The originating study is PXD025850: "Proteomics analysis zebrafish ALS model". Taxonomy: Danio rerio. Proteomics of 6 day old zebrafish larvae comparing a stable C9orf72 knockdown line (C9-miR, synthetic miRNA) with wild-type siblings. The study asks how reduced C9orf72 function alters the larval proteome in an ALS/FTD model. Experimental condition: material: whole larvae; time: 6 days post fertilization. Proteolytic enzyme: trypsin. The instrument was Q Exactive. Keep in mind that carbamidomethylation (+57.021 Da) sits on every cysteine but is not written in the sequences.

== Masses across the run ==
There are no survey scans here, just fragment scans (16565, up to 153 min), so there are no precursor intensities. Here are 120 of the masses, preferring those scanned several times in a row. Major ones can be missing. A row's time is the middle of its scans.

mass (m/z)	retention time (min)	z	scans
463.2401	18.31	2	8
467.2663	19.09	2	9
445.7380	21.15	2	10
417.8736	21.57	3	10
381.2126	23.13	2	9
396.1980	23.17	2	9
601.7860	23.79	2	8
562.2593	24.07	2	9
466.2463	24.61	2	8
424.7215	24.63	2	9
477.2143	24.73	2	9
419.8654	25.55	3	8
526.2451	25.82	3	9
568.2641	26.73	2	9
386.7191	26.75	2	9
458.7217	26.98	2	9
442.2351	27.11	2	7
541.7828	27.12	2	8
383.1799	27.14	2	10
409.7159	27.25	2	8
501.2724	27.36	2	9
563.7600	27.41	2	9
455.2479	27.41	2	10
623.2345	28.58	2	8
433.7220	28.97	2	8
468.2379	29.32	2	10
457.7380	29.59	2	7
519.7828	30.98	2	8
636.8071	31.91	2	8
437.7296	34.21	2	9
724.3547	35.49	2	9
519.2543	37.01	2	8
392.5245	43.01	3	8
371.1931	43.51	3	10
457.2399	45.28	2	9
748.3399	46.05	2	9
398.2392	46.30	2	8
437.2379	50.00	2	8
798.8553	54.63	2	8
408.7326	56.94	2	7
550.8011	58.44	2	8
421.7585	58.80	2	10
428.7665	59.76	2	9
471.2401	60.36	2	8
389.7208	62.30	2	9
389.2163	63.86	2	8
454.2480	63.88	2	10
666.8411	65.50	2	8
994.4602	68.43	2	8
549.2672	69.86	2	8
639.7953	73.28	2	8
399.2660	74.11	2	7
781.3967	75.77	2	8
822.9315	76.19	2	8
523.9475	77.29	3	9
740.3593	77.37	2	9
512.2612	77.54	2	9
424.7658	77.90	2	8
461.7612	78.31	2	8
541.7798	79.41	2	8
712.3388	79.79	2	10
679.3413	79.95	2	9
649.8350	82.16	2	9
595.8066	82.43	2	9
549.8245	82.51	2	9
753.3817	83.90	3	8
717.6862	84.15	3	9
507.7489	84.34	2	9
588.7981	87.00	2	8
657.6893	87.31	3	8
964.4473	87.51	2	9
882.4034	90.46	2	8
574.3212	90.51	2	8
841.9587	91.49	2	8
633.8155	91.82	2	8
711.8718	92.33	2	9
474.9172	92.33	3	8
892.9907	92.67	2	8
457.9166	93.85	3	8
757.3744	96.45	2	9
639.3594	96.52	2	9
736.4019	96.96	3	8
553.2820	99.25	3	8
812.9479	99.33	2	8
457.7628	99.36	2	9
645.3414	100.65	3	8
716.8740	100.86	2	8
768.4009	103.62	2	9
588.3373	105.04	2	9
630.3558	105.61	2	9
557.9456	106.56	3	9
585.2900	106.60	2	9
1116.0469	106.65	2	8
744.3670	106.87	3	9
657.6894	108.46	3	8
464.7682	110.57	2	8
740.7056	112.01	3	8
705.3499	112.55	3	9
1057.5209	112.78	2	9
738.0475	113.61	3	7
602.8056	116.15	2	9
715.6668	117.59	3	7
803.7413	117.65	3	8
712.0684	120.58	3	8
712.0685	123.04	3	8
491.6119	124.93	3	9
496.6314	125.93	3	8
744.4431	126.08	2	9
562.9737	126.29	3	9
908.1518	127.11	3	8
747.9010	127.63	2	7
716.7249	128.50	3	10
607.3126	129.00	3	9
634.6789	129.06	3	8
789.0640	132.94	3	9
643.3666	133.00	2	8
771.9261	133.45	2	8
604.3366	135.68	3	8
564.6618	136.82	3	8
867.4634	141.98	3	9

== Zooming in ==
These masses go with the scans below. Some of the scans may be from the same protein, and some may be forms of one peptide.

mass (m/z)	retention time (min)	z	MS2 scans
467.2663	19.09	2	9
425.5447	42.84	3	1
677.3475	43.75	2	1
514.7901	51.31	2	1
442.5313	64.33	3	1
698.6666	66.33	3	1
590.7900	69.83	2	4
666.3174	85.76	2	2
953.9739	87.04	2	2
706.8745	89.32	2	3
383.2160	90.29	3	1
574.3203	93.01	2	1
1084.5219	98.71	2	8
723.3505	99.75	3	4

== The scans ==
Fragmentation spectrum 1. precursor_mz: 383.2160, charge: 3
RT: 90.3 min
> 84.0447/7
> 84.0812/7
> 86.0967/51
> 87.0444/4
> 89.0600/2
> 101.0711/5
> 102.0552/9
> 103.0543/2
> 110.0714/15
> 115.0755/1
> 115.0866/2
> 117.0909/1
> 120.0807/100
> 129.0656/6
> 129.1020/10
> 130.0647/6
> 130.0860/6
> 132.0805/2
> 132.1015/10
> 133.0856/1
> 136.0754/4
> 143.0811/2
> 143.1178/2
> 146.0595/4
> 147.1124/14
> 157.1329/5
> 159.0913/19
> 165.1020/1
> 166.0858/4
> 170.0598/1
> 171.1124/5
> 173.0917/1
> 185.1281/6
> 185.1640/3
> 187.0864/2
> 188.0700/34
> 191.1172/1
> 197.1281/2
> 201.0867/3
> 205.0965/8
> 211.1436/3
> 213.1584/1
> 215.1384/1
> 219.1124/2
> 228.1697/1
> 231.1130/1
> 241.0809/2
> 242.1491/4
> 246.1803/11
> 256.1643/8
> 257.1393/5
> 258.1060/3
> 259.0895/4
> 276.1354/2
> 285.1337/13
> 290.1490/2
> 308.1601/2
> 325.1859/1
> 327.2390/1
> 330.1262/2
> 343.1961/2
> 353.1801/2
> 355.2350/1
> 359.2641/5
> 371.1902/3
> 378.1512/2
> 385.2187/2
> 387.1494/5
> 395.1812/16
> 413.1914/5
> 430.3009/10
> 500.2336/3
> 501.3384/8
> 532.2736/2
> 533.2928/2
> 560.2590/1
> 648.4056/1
Peptide candidates:
1) IGAEEFAALVK - 99%
Interpreted peaks: Imm-E-H2O = 84.0447 | Imm-K-NH3 = 84.0812 | Imm-L/I = 86.0967 | internal-GA-CO = 101.0711 | Imm-E = 102.0552 | internal-AA-CO = 115.0866 | Imm-F = 120.0807 | internal-GA = 129.0656 | y1-H2O = 129.1020 | y1-NH3 = 130.0860 | internal-AA = 143.0811 | a2 = 143.1178 | y1 = 147.1124 | internal-AL-CO = 157.1329 | b2 = 171.1124 | internal-AE-CO = 173.0917 | internal-AL = 185.1281 | internal-LV-CO = 185.1640 | internal-FA-CO = 191.1172 | internal-AE = 201.0867 | internal-LV = 213.1584 | internal-FA = 219.1124 | y2-H2O = 228.1697 | internal-EE-H2O = 241.0809 | b3 = 242.1491 | y2 = 246.1803 | internal-AAL = 256.1643 | internal-GAE = 258.1060 | internal-EE = 259.0895 | internal-FAA = 290.1490 | internal-AEE = 330.1262 | a4 = 343.1961 | b4-H2O = 353.1801 | internal-AALV = 355.2350 | y3 = 359.2641 | b4 = 371.1902 | internal-GAEE = 387.1494 | y4 = 430.3009 | b5 = 500.2336 | y5 = 501.3384 | y6 = 648.4056

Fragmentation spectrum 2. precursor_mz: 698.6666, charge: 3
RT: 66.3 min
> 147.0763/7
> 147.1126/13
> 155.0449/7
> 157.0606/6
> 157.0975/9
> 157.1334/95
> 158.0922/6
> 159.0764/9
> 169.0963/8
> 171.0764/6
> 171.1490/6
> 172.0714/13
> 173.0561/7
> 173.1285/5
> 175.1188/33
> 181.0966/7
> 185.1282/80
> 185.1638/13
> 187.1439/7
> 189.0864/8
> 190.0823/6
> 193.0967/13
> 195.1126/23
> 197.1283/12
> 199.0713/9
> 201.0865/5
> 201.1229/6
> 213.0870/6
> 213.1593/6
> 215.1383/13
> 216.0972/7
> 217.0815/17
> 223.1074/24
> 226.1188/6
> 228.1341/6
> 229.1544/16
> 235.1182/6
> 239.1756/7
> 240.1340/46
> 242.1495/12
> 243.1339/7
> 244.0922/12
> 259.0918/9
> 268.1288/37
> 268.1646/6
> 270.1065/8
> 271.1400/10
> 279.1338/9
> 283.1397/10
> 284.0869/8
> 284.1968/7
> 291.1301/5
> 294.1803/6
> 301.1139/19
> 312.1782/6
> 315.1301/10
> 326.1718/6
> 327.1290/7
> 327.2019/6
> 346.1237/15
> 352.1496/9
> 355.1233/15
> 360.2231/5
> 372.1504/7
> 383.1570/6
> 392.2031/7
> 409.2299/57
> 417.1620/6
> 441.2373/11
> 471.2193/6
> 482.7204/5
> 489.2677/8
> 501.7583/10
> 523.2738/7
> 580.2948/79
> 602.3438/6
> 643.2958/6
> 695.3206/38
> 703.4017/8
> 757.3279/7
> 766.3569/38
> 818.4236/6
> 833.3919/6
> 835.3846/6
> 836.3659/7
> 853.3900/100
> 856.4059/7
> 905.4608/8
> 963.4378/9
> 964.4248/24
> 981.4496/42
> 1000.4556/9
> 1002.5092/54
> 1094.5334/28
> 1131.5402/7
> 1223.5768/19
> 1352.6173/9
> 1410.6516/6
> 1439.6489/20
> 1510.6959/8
Peptide candidates:
1) ALVGNEASEELQSADGNPHR - 99%
Interpreted peaks: internal-VG = 157.0975 | a2 = 157.1334 | y1-NH3 = 158.0922 | internal-AS = 159.0764 | internal-GN = 172.0714 | internal-DG = 173.0561 | y1 = 175.1188 | b2 = 185.1282 | internal-LV-CO = 185.1638 | internal-SE-CO = 189.0864 | internal-SE-H2O = 199.0713 | internal-EA = 201.0865 | internal-LV = 213.1593 | internal-EL-CO = 215.1383 | internal-QS = 216.0972 | internal-SE = 217.0815 | internal-PH = 235.1182 | internal-LQ = 242.1495 | internal-EL = 243.1339 | internal-NE = 244.0922 | internal-EE = 259.0918 | internal-VGN = 271.1400 | b3 = 284.1968 | internal-GNE = 301.1139 | y2 = 312.1782 | internal-NEA = 315.1301 | internal-SEE = 346.1237 | internal-GNEA = 372.1504 | y3-NH3 = 392.2031 | y3 = 409.2299 | internal-EASE = 417.1620 | y4 = 523.2738 | y5 = 580.2948 | y6 = 695.3206 | y7 = 766.3569 | y8-H2O = 835.3846 | y8-NH3 = 836.3659 | y8 = 853.3900 | y9-H2O = 963.4378 | y9-NH3 = 964.4248 | y9 = 981.4496 | b10 = 1000.4556 | y10 = 1094.5334 | y11 = 1223.5768 | y12 = 1352.6173 | y13 = 1439.6489 | y14 = 1510.6959

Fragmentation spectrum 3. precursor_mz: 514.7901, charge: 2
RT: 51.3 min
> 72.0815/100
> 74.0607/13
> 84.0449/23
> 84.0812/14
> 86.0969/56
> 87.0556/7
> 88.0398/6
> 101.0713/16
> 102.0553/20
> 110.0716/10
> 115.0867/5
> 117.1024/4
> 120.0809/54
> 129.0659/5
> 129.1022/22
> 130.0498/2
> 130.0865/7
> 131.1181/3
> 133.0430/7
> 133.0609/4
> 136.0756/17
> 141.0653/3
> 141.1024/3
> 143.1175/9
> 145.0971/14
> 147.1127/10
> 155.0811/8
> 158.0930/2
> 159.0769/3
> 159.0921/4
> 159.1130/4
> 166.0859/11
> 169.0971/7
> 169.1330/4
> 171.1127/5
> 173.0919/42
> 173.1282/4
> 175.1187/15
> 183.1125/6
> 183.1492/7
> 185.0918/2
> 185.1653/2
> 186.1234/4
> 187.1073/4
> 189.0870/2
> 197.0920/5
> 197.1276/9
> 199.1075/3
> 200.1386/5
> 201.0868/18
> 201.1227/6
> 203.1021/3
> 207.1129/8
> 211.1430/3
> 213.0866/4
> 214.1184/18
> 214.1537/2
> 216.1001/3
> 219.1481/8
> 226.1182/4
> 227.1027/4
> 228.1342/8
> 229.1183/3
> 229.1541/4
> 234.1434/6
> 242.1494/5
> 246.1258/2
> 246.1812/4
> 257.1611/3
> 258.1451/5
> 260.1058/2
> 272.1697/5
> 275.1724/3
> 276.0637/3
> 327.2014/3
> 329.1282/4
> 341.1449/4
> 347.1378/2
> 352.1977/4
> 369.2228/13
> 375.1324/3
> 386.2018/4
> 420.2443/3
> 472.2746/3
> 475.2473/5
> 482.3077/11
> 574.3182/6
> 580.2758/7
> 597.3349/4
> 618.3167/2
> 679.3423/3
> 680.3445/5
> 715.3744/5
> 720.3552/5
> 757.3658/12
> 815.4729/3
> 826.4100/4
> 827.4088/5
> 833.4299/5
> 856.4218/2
Peptide candidates:
1) VNLQVAEQK - 99%
Interpreted peaks: Imm-V = 72.0815 | Imm-E-H2O = 84.0449 | Imm-K-NH3 = 84.0812 | Imm-L/I = 86.0969 | Imm-N = 87.0556 | Imm-Q = 101.0713 | Imm-E = 102.0553 | y1-H2O = 129.1022 | y1-NH3 = 130.0865 | y1 = 147.1127 | a2 = 186.1234 | b2-NH3 = 197.0920 | b2 = 214.1184 | y2-H2O = 257.1611 | y2-NH3 = 258.1451 | y2 = 275.1724 | b3 = 327.2014 | y3-H2O = 386.2018 | y4 = 475.2473 | y5 = 574.3182 | y7 = 815.4729

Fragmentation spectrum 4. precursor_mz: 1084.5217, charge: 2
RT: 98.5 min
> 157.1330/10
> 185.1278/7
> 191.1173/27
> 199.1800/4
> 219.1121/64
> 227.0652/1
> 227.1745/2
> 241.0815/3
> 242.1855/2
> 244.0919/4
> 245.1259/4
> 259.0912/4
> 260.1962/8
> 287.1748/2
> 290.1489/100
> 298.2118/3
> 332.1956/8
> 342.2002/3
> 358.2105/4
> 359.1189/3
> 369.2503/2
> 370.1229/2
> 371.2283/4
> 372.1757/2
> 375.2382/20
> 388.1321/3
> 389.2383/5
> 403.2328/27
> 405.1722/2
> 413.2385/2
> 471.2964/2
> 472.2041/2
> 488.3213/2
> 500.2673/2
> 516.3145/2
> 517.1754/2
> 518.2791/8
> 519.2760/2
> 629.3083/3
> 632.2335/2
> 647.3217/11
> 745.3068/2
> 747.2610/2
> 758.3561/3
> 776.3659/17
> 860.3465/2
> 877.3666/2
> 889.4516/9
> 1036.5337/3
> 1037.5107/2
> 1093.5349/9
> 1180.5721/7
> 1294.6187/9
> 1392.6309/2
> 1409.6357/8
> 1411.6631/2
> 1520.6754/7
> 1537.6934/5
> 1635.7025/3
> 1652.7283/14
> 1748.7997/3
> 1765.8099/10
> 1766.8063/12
Peptide candidates:
1) AFAIIDQDNSGFIEEEELK - 99%
Interpreted peaks: internal-AI-CO = 157.1330 | internal-AI = 185.1278 | a2 = 191.1173 | internal-II-CO = 199.1800 | b2 = 219.1121 | internal-II = 227.1745 | internal-EE-H2O = 241.0815 | y2-H2O = 242.1855 | internal-DQ = 244.0919 | internal-EE = 259.0912 | y2 = 260.1962 | b3 = 290.1489 | internal-AII = 298.2118 | internal-FAI = 332.1956 | internal-IID = 342.2002 | internal-DQD = 359.1189 | internal-EEE-H2O = 370.1229 | y3-H2O = 371.2283 | internal-IEE = 372.1757 | a4 = 375.2382 | internal-EEE = 388.1321 | y3 = 389.2383 | b4 = 403.2328 | internal-AIID = 413.2385 | internal-IDQD = 472.2041 | a5 = 488.3213 | y4-H2O = 500.2673 | b5 = 516.3145 | internal-EEEE = 517.1754 | y4 = 518.2791 | y5-H2O = 629.3083 | y5 = 647.3217 | y6-H2O = 758.3561 | y6 = 776.3659 | y7 = 889.4516 | y9 = 1093.5349 | y10 = 1180.5721 | y11 = 1294.6187 | y12-NH3 = 1392.6309 | y12 = 1409.6357 | y13-NH3 = 1520.6754 | y13 = 1537.6934 | y14-NH3 = 1635.7025 | y14 = 1652.7283 | y15-NH3 = 1748.7997 | y15 = 1765.8099 | y15 isotope = 1766.8063

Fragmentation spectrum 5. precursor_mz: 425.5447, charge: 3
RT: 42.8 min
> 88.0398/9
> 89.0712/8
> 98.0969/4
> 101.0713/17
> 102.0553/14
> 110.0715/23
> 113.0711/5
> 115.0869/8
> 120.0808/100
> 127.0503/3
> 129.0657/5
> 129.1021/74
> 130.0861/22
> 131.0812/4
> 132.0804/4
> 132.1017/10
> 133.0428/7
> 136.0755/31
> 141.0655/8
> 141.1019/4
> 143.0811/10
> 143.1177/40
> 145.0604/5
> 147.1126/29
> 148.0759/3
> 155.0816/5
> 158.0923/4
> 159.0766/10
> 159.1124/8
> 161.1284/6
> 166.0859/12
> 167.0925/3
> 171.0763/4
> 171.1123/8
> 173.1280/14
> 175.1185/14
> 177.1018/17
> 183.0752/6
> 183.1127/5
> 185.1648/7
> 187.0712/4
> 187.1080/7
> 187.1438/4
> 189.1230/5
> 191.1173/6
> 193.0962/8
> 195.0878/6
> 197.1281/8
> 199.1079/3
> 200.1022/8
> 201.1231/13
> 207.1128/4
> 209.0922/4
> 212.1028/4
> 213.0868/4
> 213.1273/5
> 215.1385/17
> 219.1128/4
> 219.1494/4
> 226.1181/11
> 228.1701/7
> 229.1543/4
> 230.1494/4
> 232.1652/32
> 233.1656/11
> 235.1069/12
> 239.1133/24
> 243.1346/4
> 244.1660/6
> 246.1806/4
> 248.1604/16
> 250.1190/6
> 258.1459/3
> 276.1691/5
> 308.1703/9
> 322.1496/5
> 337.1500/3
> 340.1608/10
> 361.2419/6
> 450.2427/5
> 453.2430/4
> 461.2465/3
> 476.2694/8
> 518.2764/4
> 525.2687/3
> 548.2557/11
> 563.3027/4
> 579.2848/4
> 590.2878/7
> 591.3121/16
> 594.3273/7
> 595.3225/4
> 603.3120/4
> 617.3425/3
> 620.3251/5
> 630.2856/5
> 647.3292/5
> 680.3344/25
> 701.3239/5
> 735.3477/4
Peptide candidates:
1) THTLSDGSDLTK - 99%
Interpreted peaks: Imm-D = 88.0398 | Imm-H = 110.0715 | y1-H2O = 129.1021 | y1-NH3 = 130.0861 | y1 = 147.1126 | y2-H2O = 230.1494 | b2 = 239.1133 | y2 = 248.1604 | b3-H2O = 322.1496 | b3 = 340.1608 | y3 = 361.2419 | b4 = 453.2430 | y4 = 476.2694 | y5 = 563.3027 | y6 = 620.3251 | y7 = 735.3477

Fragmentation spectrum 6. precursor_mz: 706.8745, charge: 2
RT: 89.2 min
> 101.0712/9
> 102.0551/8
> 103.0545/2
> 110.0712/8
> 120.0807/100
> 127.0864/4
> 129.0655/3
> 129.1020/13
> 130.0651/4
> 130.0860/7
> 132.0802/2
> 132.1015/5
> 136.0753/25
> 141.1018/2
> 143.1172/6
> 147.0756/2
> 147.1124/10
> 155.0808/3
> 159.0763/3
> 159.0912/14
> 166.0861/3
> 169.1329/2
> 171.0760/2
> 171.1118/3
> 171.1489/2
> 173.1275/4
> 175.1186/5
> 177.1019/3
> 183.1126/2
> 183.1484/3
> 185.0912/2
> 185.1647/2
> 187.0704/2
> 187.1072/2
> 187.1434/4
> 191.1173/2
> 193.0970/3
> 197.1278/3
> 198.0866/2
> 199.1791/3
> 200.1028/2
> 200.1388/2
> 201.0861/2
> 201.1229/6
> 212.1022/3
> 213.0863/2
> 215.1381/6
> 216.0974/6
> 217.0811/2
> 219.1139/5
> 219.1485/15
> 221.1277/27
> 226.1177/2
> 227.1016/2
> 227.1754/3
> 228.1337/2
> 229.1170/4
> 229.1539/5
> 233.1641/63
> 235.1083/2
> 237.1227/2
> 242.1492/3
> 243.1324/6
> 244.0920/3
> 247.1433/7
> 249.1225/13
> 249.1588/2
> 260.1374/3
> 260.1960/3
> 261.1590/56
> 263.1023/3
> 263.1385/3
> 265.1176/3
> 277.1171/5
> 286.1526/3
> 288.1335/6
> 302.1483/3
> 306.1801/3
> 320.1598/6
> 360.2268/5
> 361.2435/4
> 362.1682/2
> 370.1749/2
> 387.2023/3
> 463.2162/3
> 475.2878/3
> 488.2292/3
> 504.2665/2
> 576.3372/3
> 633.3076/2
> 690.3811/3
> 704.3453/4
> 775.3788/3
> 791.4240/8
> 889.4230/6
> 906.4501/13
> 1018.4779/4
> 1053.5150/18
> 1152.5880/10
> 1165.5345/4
Peptide candidates:
1) LFVFDTNTNTIK - 99%
Interpreted peaks: Imm-F = 120.0807 | y1-H2O = 129.1020 | y1-NH3 = 130.0860 | y1 = 147.1124 | internal-TI-CO = 187.1434 | internal-TI-H2O = 197.1278 | internal-TN-H2O = 198.0866 | internal-TI = 215.1381 | internal-TN = 216.0974 | internal-DT = 217.0811 | internal-FV-CO = 219.1485 | a2 = 233.1641 | internal-FD-CO = 235.1083 | internal-FV = 247.1433 | y2 = 260.1960 | b2 = 261.1590 | internal-FD = 263.1023 | b3 = 360.2268 | y3 = 361.2435 | internal-VFD = 362.1682 | internal-VFDT = 463.2162 | y4 = 475.2878 | y5 = 576.3372 | y6 = 690.3811 | y7 = 791.4240 | y8-NH3 = 889.4230 | y8 = 906.4501 | y9 = 1053.5150 | y10 = 1152.5880
Probably co-isolated: TFFENAAEDLEK, charge 2, m/z 707.33; its peaks: b2 = 249.1225 | y4 = 504.2665 | y5 = 633.3076 | y6 = 704.3453 | y7 = 775.3788 | y10 = 1165.5345

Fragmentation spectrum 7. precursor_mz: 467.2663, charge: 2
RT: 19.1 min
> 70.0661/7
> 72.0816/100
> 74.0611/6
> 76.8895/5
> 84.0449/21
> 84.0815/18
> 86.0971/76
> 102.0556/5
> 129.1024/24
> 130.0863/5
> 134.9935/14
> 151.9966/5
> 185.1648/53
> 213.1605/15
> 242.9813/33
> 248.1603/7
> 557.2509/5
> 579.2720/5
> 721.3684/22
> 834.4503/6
Peptide candidates:
1) VLTDKETK - 65%
Interpreted peaks: Imm-V = 72.0816 | Imm-T = 74.0611 | Imm-E-H2O = 84.0449 | Imm-K-NH3 = 84.0815 | Imm-L/I = 86.0971 | Imm-E = 102.0556 | y1-H2O = 129.1024 | y1-NH3 = 130.0863 | a2 = 185.1648 | b2 = 213.1605 | y2 = 248.1603 | y6 = 721.3684 | y7 = 834.4503

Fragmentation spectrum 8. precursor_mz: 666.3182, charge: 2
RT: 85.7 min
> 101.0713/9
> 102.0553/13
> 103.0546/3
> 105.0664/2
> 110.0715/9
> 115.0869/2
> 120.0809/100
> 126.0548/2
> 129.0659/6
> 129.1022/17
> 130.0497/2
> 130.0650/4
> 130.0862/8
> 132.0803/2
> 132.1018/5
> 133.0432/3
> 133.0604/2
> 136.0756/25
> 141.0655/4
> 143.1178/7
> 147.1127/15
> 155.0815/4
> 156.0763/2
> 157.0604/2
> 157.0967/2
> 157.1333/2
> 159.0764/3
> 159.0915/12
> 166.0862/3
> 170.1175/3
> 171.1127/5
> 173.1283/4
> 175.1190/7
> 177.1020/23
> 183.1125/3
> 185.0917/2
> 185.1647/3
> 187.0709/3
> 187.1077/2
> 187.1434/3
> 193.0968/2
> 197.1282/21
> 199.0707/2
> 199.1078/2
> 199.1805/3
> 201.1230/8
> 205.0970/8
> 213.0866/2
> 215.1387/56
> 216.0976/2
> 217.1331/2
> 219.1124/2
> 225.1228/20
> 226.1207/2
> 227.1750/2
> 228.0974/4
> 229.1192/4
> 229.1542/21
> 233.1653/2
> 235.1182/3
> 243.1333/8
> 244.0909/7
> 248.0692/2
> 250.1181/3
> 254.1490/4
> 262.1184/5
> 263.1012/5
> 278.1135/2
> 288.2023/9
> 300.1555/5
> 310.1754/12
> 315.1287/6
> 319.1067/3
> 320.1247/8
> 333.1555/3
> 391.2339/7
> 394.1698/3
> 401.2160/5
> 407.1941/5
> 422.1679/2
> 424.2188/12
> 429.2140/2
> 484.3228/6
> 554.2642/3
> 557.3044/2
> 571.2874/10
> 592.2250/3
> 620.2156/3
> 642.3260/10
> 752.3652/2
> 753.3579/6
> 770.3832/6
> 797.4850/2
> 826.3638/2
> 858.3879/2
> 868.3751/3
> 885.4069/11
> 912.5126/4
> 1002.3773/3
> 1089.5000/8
Peptide candidates:
1) ELGFDQAFNYK - 99%
Interpreted peaks: Imm-Q = 101.0713 | a1 = 102.0553 | Imm-F = 120.0809 | y1-H2O = 129.1022 | y1-NH3 = 130.0862 | Imm-Y = 136.0756 | internal-LG-CO = 143.1178 | y1 = 147.1127 | internal-LG = 171.1127 | internal-GF-CO = 177.1020 | internal-GF = 205.0970 | a2 = 215.1387 | internal-DQ-CO = 216.0976 | internal-AF = 219.1124 | b2-H2O = 225.1228 | b2 = 243.1333 | internal-DQ = 244.0909 | internal-NY-CO = 250.1181 | internal-FN = 262.1184 | internal-FD = 263.1012 | internal-NY = 278.1135 | b3 = 300.1555 | y2 = 310.1754 | internal-DQA = 315.1287 | internal-GFD = 320.1247 | internal-AFN = 333.1555 | y3-NH3 = 407.1941 | y3 = 424.2188 | b4-H2O = 429.2140 | y4-NH3 = 554.2642 | y4 = 571.2874 | y5 = 642.3260 | y6-NH3 = 753.3579 | y6 = 770.3832 | y7-NH3 = 868.3751 | y7 = 885.4069 | y9 = 1089.5000

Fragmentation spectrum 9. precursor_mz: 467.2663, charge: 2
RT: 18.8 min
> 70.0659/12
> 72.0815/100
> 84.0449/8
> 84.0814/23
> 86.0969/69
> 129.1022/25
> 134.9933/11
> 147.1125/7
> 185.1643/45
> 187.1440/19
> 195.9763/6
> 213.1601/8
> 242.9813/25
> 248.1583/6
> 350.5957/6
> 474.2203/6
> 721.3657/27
Peptide candidates:
1) VLTDKETK - 45%
Interpreted peaks: Imm-V = 72.0815 | Imm-E-H2O = 84.0449 | Imm-K-NH3 = 84.0814 | Imm-L/I = 86.0969 | y1-H2O = 129.1022 | y1 = 147.1125 | a2 = 185.1643 | b2 = 213.1601 | y2 = 248.1583 | internal-TDKE = 474.2203 | y6 = 721.3657

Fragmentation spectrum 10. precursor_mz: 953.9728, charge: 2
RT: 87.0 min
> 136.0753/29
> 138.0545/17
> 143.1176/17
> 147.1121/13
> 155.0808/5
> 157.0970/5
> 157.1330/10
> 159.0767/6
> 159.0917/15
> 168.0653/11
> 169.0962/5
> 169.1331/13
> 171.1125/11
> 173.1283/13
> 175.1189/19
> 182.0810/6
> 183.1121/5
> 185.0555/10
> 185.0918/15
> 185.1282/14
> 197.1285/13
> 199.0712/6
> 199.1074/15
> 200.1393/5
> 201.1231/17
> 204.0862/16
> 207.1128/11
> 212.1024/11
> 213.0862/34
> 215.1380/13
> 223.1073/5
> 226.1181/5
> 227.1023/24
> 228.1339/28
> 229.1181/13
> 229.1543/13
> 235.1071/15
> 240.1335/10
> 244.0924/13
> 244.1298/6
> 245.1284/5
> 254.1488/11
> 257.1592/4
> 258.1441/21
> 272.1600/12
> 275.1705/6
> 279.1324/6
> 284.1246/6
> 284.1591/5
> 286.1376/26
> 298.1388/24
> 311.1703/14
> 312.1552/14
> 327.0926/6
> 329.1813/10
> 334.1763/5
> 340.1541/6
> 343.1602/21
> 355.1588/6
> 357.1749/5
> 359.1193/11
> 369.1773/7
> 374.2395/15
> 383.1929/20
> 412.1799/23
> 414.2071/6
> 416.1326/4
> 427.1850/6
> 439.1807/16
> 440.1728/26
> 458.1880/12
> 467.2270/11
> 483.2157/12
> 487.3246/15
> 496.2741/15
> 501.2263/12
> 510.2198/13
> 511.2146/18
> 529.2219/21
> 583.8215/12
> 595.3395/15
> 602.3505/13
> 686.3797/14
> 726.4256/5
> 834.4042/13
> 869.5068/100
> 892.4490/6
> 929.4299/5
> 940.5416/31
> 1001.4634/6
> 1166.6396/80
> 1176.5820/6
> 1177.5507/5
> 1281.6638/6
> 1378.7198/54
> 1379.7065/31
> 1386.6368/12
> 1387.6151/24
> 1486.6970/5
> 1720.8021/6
Peptide candidates:
1) DGLGDAPDPEAPGLDLVQK - 99%
Interpreted peaks: y1 = 147.1121 | internal-APG = 226.1181 | internal-GLG = 228.1339 | internal-GDA = 244.0924 | y2-H2O = 257.1592 | a3 = 258.1441 | y2 = 275.1705 | internal-DAP = 284.1246 | b3 = 286.1376 | internal-PEA = 298.1388 | b4 = 343.1602 | internal-EAPG = 355.1588 | internal-LGDA = 357.1749 | y3 = 374.2395 | internal-PGLD = 383.1929 | internal-PDPE = 439.1807 | b5-H2O = 440.1728 | b5 = 458.1880 | y4 = 487.3246 | internal-PGLDL = 496.2741 | a6 = 501.2263 | internal-PDPEA = 510.2198 | b6-H2O = 511.2146 | b6 = 529.2219 | y11²⁺ = 583.8215 | internal-PGLDLV = 595.3395 | y5 = 602.3505 | y8 = 869.5068 | y9 = 940.5416 | y11 = 1166.6396 | y12 = 1281.6638 | y13 = 1378.7198

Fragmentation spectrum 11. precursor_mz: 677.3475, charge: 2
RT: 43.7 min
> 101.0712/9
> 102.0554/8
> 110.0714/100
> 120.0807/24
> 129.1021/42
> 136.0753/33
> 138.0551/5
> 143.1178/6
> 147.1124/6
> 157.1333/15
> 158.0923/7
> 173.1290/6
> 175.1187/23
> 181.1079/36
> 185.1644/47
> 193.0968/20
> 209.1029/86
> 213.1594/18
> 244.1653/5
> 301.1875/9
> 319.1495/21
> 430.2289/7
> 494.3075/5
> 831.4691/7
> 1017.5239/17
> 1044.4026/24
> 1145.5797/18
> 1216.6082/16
Peptide candidates:
1) HAQGETTAGINVR - 90%
Interpreted peaks: Imm-Q = 101.0712 | Imm-E = 102.0554 | Imm-H = 110.0714 | y1-NH3 = 158.0923 | y1 = 175.1187 | a2 = 181.1079 | b2 = 209.1029 | b3-H2O = 319.1495 | y8 = 831.4691 | y10 = 1017.5239 | y11 = 1145.5797 | y12 = 1216.6082

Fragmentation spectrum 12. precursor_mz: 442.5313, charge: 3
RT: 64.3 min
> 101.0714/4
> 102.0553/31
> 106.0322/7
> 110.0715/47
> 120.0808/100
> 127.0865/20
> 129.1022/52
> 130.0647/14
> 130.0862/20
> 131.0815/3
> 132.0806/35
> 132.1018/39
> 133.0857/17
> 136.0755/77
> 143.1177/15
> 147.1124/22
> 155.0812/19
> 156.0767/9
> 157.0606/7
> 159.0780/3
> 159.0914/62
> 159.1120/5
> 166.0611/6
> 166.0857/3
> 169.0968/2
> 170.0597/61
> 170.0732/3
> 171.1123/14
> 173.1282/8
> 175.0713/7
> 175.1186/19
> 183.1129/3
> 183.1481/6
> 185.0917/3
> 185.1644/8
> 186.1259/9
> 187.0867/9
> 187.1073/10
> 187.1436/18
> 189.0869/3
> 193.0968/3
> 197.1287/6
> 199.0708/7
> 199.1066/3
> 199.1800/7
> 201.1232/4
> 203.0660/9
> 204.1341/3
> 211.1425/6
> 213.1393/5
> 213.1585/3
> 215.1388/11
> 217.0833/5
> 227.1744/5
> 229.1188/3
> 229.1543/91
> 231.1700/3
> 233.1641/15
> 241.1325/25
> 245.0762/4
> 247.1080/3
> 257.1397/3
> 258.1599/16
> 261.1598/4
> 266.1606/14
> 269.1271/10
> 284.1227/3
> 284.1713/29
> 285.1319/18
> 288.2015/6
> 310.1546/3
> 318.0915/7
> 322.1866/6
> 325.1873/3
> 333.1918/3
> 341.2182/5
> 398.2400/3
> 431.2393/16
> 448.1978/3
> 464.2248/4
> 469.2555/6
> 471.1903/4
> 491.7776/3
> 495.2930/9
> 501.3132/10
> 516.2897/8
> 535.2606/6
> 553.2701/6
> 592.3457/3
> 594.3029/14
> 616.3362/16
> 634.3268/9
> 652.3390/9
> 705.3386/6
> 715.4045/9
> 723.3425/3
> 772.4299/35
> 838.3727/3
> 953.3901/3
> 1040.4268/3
Peptide candidates:
1) WVSDDEYFHK - 99%
Interpreted peaks: Imm-E = 102.0553 | Imm-H = 110.0715 | Imm-F = 120.0808 | y1-H2O = 129.1022 | y1-NH3 = 130.0862 | Imm-Y = 136.0755 | y1 = 147.1124 | Imm-W = 159.0914 | a2 = 258.1599 | y2-H2O = 266.1606 | y2 = 284.1713 | internal-SDD = 318.0915 | y3 = 431.2393 | internal-YFH = 448.1978 | y4 = 594.3029 | y5-H2O = 705.3386 | y5 = 723.3425 | y6 = 838.3727 | y7 = 953.3901 | y8 = 1040.4268

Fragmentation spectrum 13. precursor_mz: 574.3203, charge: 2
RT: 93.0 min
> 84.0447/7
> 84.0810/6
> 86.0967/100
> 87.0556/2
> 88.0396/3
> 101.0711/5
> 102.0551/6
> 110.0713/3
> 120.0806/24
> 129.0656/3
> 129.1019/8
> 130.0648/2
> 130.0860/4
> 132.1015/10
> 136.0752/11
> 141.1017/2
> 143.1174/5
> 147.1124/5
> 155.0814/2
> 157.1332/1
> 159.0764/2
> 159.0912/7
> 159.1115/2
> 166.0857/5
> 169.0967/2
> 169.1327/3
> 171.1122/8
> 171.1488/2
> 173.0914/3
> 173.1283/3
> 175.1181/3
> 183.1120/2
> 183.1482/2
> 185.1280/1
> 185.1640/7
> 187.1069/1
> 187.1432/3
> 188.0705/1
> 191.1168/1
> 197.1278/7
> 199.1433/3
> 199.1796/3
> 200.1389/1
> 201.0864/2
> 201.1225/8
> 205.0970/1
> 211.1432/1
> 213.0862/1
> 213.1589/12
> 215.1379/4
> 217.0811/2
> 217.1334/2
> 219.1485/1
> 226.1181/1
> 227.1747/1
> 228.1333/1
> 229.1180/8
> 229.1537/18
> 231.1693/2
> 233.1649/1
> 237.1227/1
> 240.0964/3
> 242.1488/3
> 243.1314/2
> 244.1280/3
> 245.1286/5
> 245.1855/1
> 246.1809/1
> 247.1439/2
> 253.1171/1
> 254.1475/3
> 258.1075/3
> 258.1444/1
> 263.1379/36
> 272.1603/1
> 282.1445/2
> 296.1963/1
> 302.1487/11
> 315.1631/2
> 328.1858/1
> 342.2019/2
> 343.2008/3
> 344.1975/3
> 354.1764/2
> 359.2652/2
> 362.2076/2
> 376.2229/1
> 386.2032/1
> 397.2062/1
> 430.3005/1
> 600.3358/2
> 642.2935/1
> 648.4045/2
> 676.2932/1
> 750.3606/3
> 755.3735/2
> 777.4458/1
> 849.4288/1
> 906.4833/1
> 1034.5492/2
The same neutral mass as scan 1, at another charge, but 3 min later. Recurring here: scan 1's b2, b3, y1, y2, y3, y4 and y6.
Peptide candidates:
1) IGAEEFAALVK - 99%
Interpreted peaks: Imm-E-H2O = 84.0447 | Imm-K-NH3 = 84.0810 | Imm-L/I = 86.0967 | Imm-E = 102.0551 | Imm-F = 120.0806 | y1-H2O = 129.1019 | y1-NH3 = 130.0860 | a2 = 143.1174 | y1 = 147.1124 | b2 = 171.1122 | y2-NH3 = 229.1537 | internal-GAE-H2O = 240.0964 | b3 = 242.1488 | y2 = 246.1809 | internal-GAE = 258.1075 | y3 = 359.2652 | y4 = 430.3005 | y6 = 648.4045 | y7 = 777.4458 | y8 = 906.4833 | y10 = 1034.5492

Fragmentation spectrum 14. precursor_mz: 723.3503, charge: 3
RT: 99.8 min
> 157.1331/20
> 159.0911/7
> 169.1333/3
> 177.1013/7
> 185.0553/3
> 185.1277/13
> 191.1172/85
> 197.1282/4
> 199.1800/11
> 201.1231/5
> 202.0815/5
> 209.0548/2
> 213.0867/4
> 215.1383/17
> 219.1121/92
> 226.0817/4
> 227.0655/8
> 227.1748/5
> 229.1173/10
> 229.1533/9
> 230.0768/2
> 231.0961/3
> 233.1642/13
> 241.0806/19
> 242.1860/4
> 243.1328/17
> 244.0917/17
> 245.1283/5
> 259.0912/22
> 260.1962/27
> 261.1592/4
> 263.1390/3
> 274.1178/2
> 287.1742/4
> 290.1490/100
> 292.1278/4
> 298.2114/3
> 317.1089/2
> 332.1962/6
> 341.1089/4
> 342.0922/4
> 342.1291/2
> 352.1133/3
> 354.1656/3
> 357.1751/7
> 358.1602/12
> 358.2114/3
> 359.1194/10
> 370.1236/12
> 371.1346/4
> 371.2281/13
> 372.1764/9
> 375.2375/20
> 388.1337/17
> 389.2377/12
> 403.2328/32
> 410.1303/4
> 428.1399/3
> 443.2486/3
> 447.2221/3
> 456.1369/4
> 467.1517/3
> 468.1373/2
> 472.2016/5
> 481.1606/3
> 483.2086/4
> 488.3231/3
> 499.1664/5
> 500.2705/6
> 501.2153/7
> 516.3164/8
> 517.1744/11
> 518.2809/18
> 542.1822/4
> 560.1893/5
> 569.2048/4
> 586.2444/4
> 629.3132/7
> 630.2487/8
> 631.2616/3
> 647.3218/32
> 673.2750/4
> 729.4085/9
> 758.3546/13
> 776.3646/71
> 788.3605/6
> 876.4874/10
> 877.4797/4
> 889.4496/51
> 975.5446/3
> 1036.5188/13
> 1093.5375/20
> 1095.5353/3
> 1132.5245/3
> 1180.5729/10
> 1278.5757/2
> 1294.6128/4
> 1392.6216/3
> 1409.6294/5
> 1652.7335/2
The same neutral mass as scan 4, at another charge. The peaks in common include scan 4's y5, y6, y7, y9, y10, y11, y12 and y14.
Peptide candidates:
1) AFAIIDQDNSGFIEEEELK - 99%
Interpreted peaks: internal-AI-CO = 157.1331 | internal-AI = 185.1277 | a2 = 191.1172 | internal-II-CO = 199.1800 | internal-ID-CO = 201.1231 | internal-NS = 202.0815 | internal-IE-CO = 215.1383 | b2 = 219.1121 | internal-II = 227.1748 | internal-ID = 229.1173 | internal-DN = 230.0768 | internal-EE-CO = 231.0961 | internal-FI-CO = 233.1642 | internal-EE-H2O = 241.0806 | y2-H2O = 242.1860 | internal-IE = 243.1328 | internal-DQ = 244.0917 | internal-EE = 259.0912 | y2 = 260.1962 | internal-FI = 261.1592 | internal-SGF-H2O = 274.1178 | b3 = 290.1490 | internal-SGF = 292.1278 | internal-AII = 298.2114 | internal-DNS = 317.1089 | internal-FAI = 332.1962 | internal-IEE-H2O = 354.1656 | internal-IDQ = 357.1751 | internal-DQD = 359.1194 | internal-EEE-H2O = 370.1236 | y3-H2O = 371.2281 | internal-IEE = 372.1764 | a4 = 375.2375 | internal-EEE = 388.1337 | y3 = 389.2377 | b4 = 403.2328 | internal-GFIE = 447.2221 | internal-IDQD = 472.2016 | a5 = 488.3231 | y4-H2O = 500.2705 | internal-IEEE = 501.2153 | b5 = 516.3164 | internal-EEEE = 517.1744 | y4 = 518.2809 | y5-H2O = 629.3132 | y5 = 647.3218 | y6-H2O = 758.3546 | y6 = 776.3646 | y7 = 889.4496 | y8 = 1036.5188 | y9 = 1093.5375 | b11 = 1132.5245 | y10 = 1180.5729 | y11 = 1294.6128 | y12-NH3 = 1392.6216 | y12 = 1409.6294 | y14 = 1652.7335

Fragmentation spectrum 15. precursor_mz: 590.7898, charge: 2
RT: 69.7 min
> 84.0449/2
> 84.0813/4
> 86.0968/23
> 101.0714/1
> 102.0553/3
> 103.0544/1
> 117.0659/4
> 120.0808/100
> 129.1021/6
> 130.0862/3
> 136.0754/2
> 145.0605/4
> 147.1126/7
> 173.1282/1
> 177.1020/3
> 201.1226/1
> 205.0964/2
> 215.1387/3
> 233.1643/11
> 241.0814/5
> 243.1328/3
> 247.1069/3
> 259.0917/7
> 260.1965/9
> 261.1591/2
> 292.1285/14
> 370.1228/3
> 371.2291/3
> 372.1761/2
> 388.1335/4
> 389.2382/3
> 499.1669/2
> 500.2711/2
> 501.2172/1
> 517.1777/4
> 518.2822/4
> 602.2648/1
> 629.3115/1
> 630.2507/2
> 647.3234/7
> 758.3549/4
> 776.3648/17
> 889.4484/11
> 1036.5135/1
Against scan 4, the neutral mass is about 987.46 Da lighter. Shared peaks include scan 4's y2, y3, y4, y5, y6 and y7.
Peptide candidates:
1) SGFIEEEELK - 99%
Interpreted peaks: Imm-E-H2O = 84.0449 | Imm-K-NH3 = 84.0813 | Imm-L/I = 86.0968 | Imm-E = 102.0553 | a2 = 117.0659 | Imm-F = 120.0808 | y1-H2O = 129.1021 | y1-NH3 = 130.0862 | b2 = 145.0605 | y1 = 147.1126 | internal-GF-CO = 177.1020 | internal-GF = 205.0964 | internal-IE-CO = 215.1387 | internal-FI-CO = 233.1643 | internal-EE-H2O = 241.0814 | internal-IE = 243.1328 | internal-EE = 259.0917 | y2 = 260.1965 | internal-FI = 261.1591 | b3 = 292.1285 | internal-EEE-H2O = 370.1228 | y3-H2O = 371.2291 | internal-IEE = 372.1761 | internal-EEE = 388.1335 | y3 = 389.2382 | y4-H2O = 500.2711 | internal-IEEE = 501.2172 | internal-EEEE = 517.1777 | y4 = 518.2822 | y5-H2O = 629.3115 | y5 = 647.3234 | y6-H2O = 758.3549 | y6 = 776.3648 | y7 = 889.4484 | y8 = 1036.5135

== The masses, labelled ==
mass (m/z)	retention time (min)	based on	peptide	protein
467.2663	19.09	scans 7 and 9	VLTDKETK (uncertain)	pvalb1, if the peptide is right
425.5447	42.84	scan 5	THTLSDGSDLTK	ptgr1.1
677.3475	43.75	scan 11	HAQGETTAGINVR	cct4
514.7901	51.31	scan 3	VNLQVAEQK	sgta
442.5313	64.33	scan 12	WVSDDEYFHK	dpp4
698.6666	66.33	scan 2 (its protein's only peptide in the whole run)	ALVGNEASEELQSADGNPHR	mpi (rests on one peptide)
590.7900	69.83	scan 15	SGFIEEEELK	pvalb1
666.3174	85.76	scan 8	ELGFDQAFNYK	ptgr1.1
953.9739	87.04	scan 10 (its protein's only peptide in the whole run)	DGLGDAPDPEAPGLDLVQK	si:dkey-4e7.3 (rests on one peptide)
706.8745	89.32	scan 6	LFVFDTNTNTIK	dpp4
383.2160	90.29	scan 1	IGAEEFAALVK	pvalb1
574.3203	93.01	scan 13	IGAEEFAALVK	pvalb1
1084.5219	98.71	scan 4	AFAIIDQDNSGFIEEEELK	pvalb1
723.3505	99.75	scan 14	AFAIIDQDNSGFIEEEELK	pvalb1

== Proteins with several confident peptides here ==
- Scans 1, 4, 13, 14 and 15: 3 peptides of Parvalbumin (pvalb1, Q804W0). These scans cover residues 47-65 and 98-108 of its 109 residues. Scans 7 and 9 may belong here too.
- Scans 5 and 8: 2 peptides of Prostaglandin reductase 1 (ptgr1.1, Q5PRB9). These scans cover residues 94-105 and 185-195 of its 329 residues.
- Scans 6 and 12: 2 peptides of Acta1 protein (dpp4, B5DDZ4). These scans cover residues 58-67 and 260-271 of its 742 residues.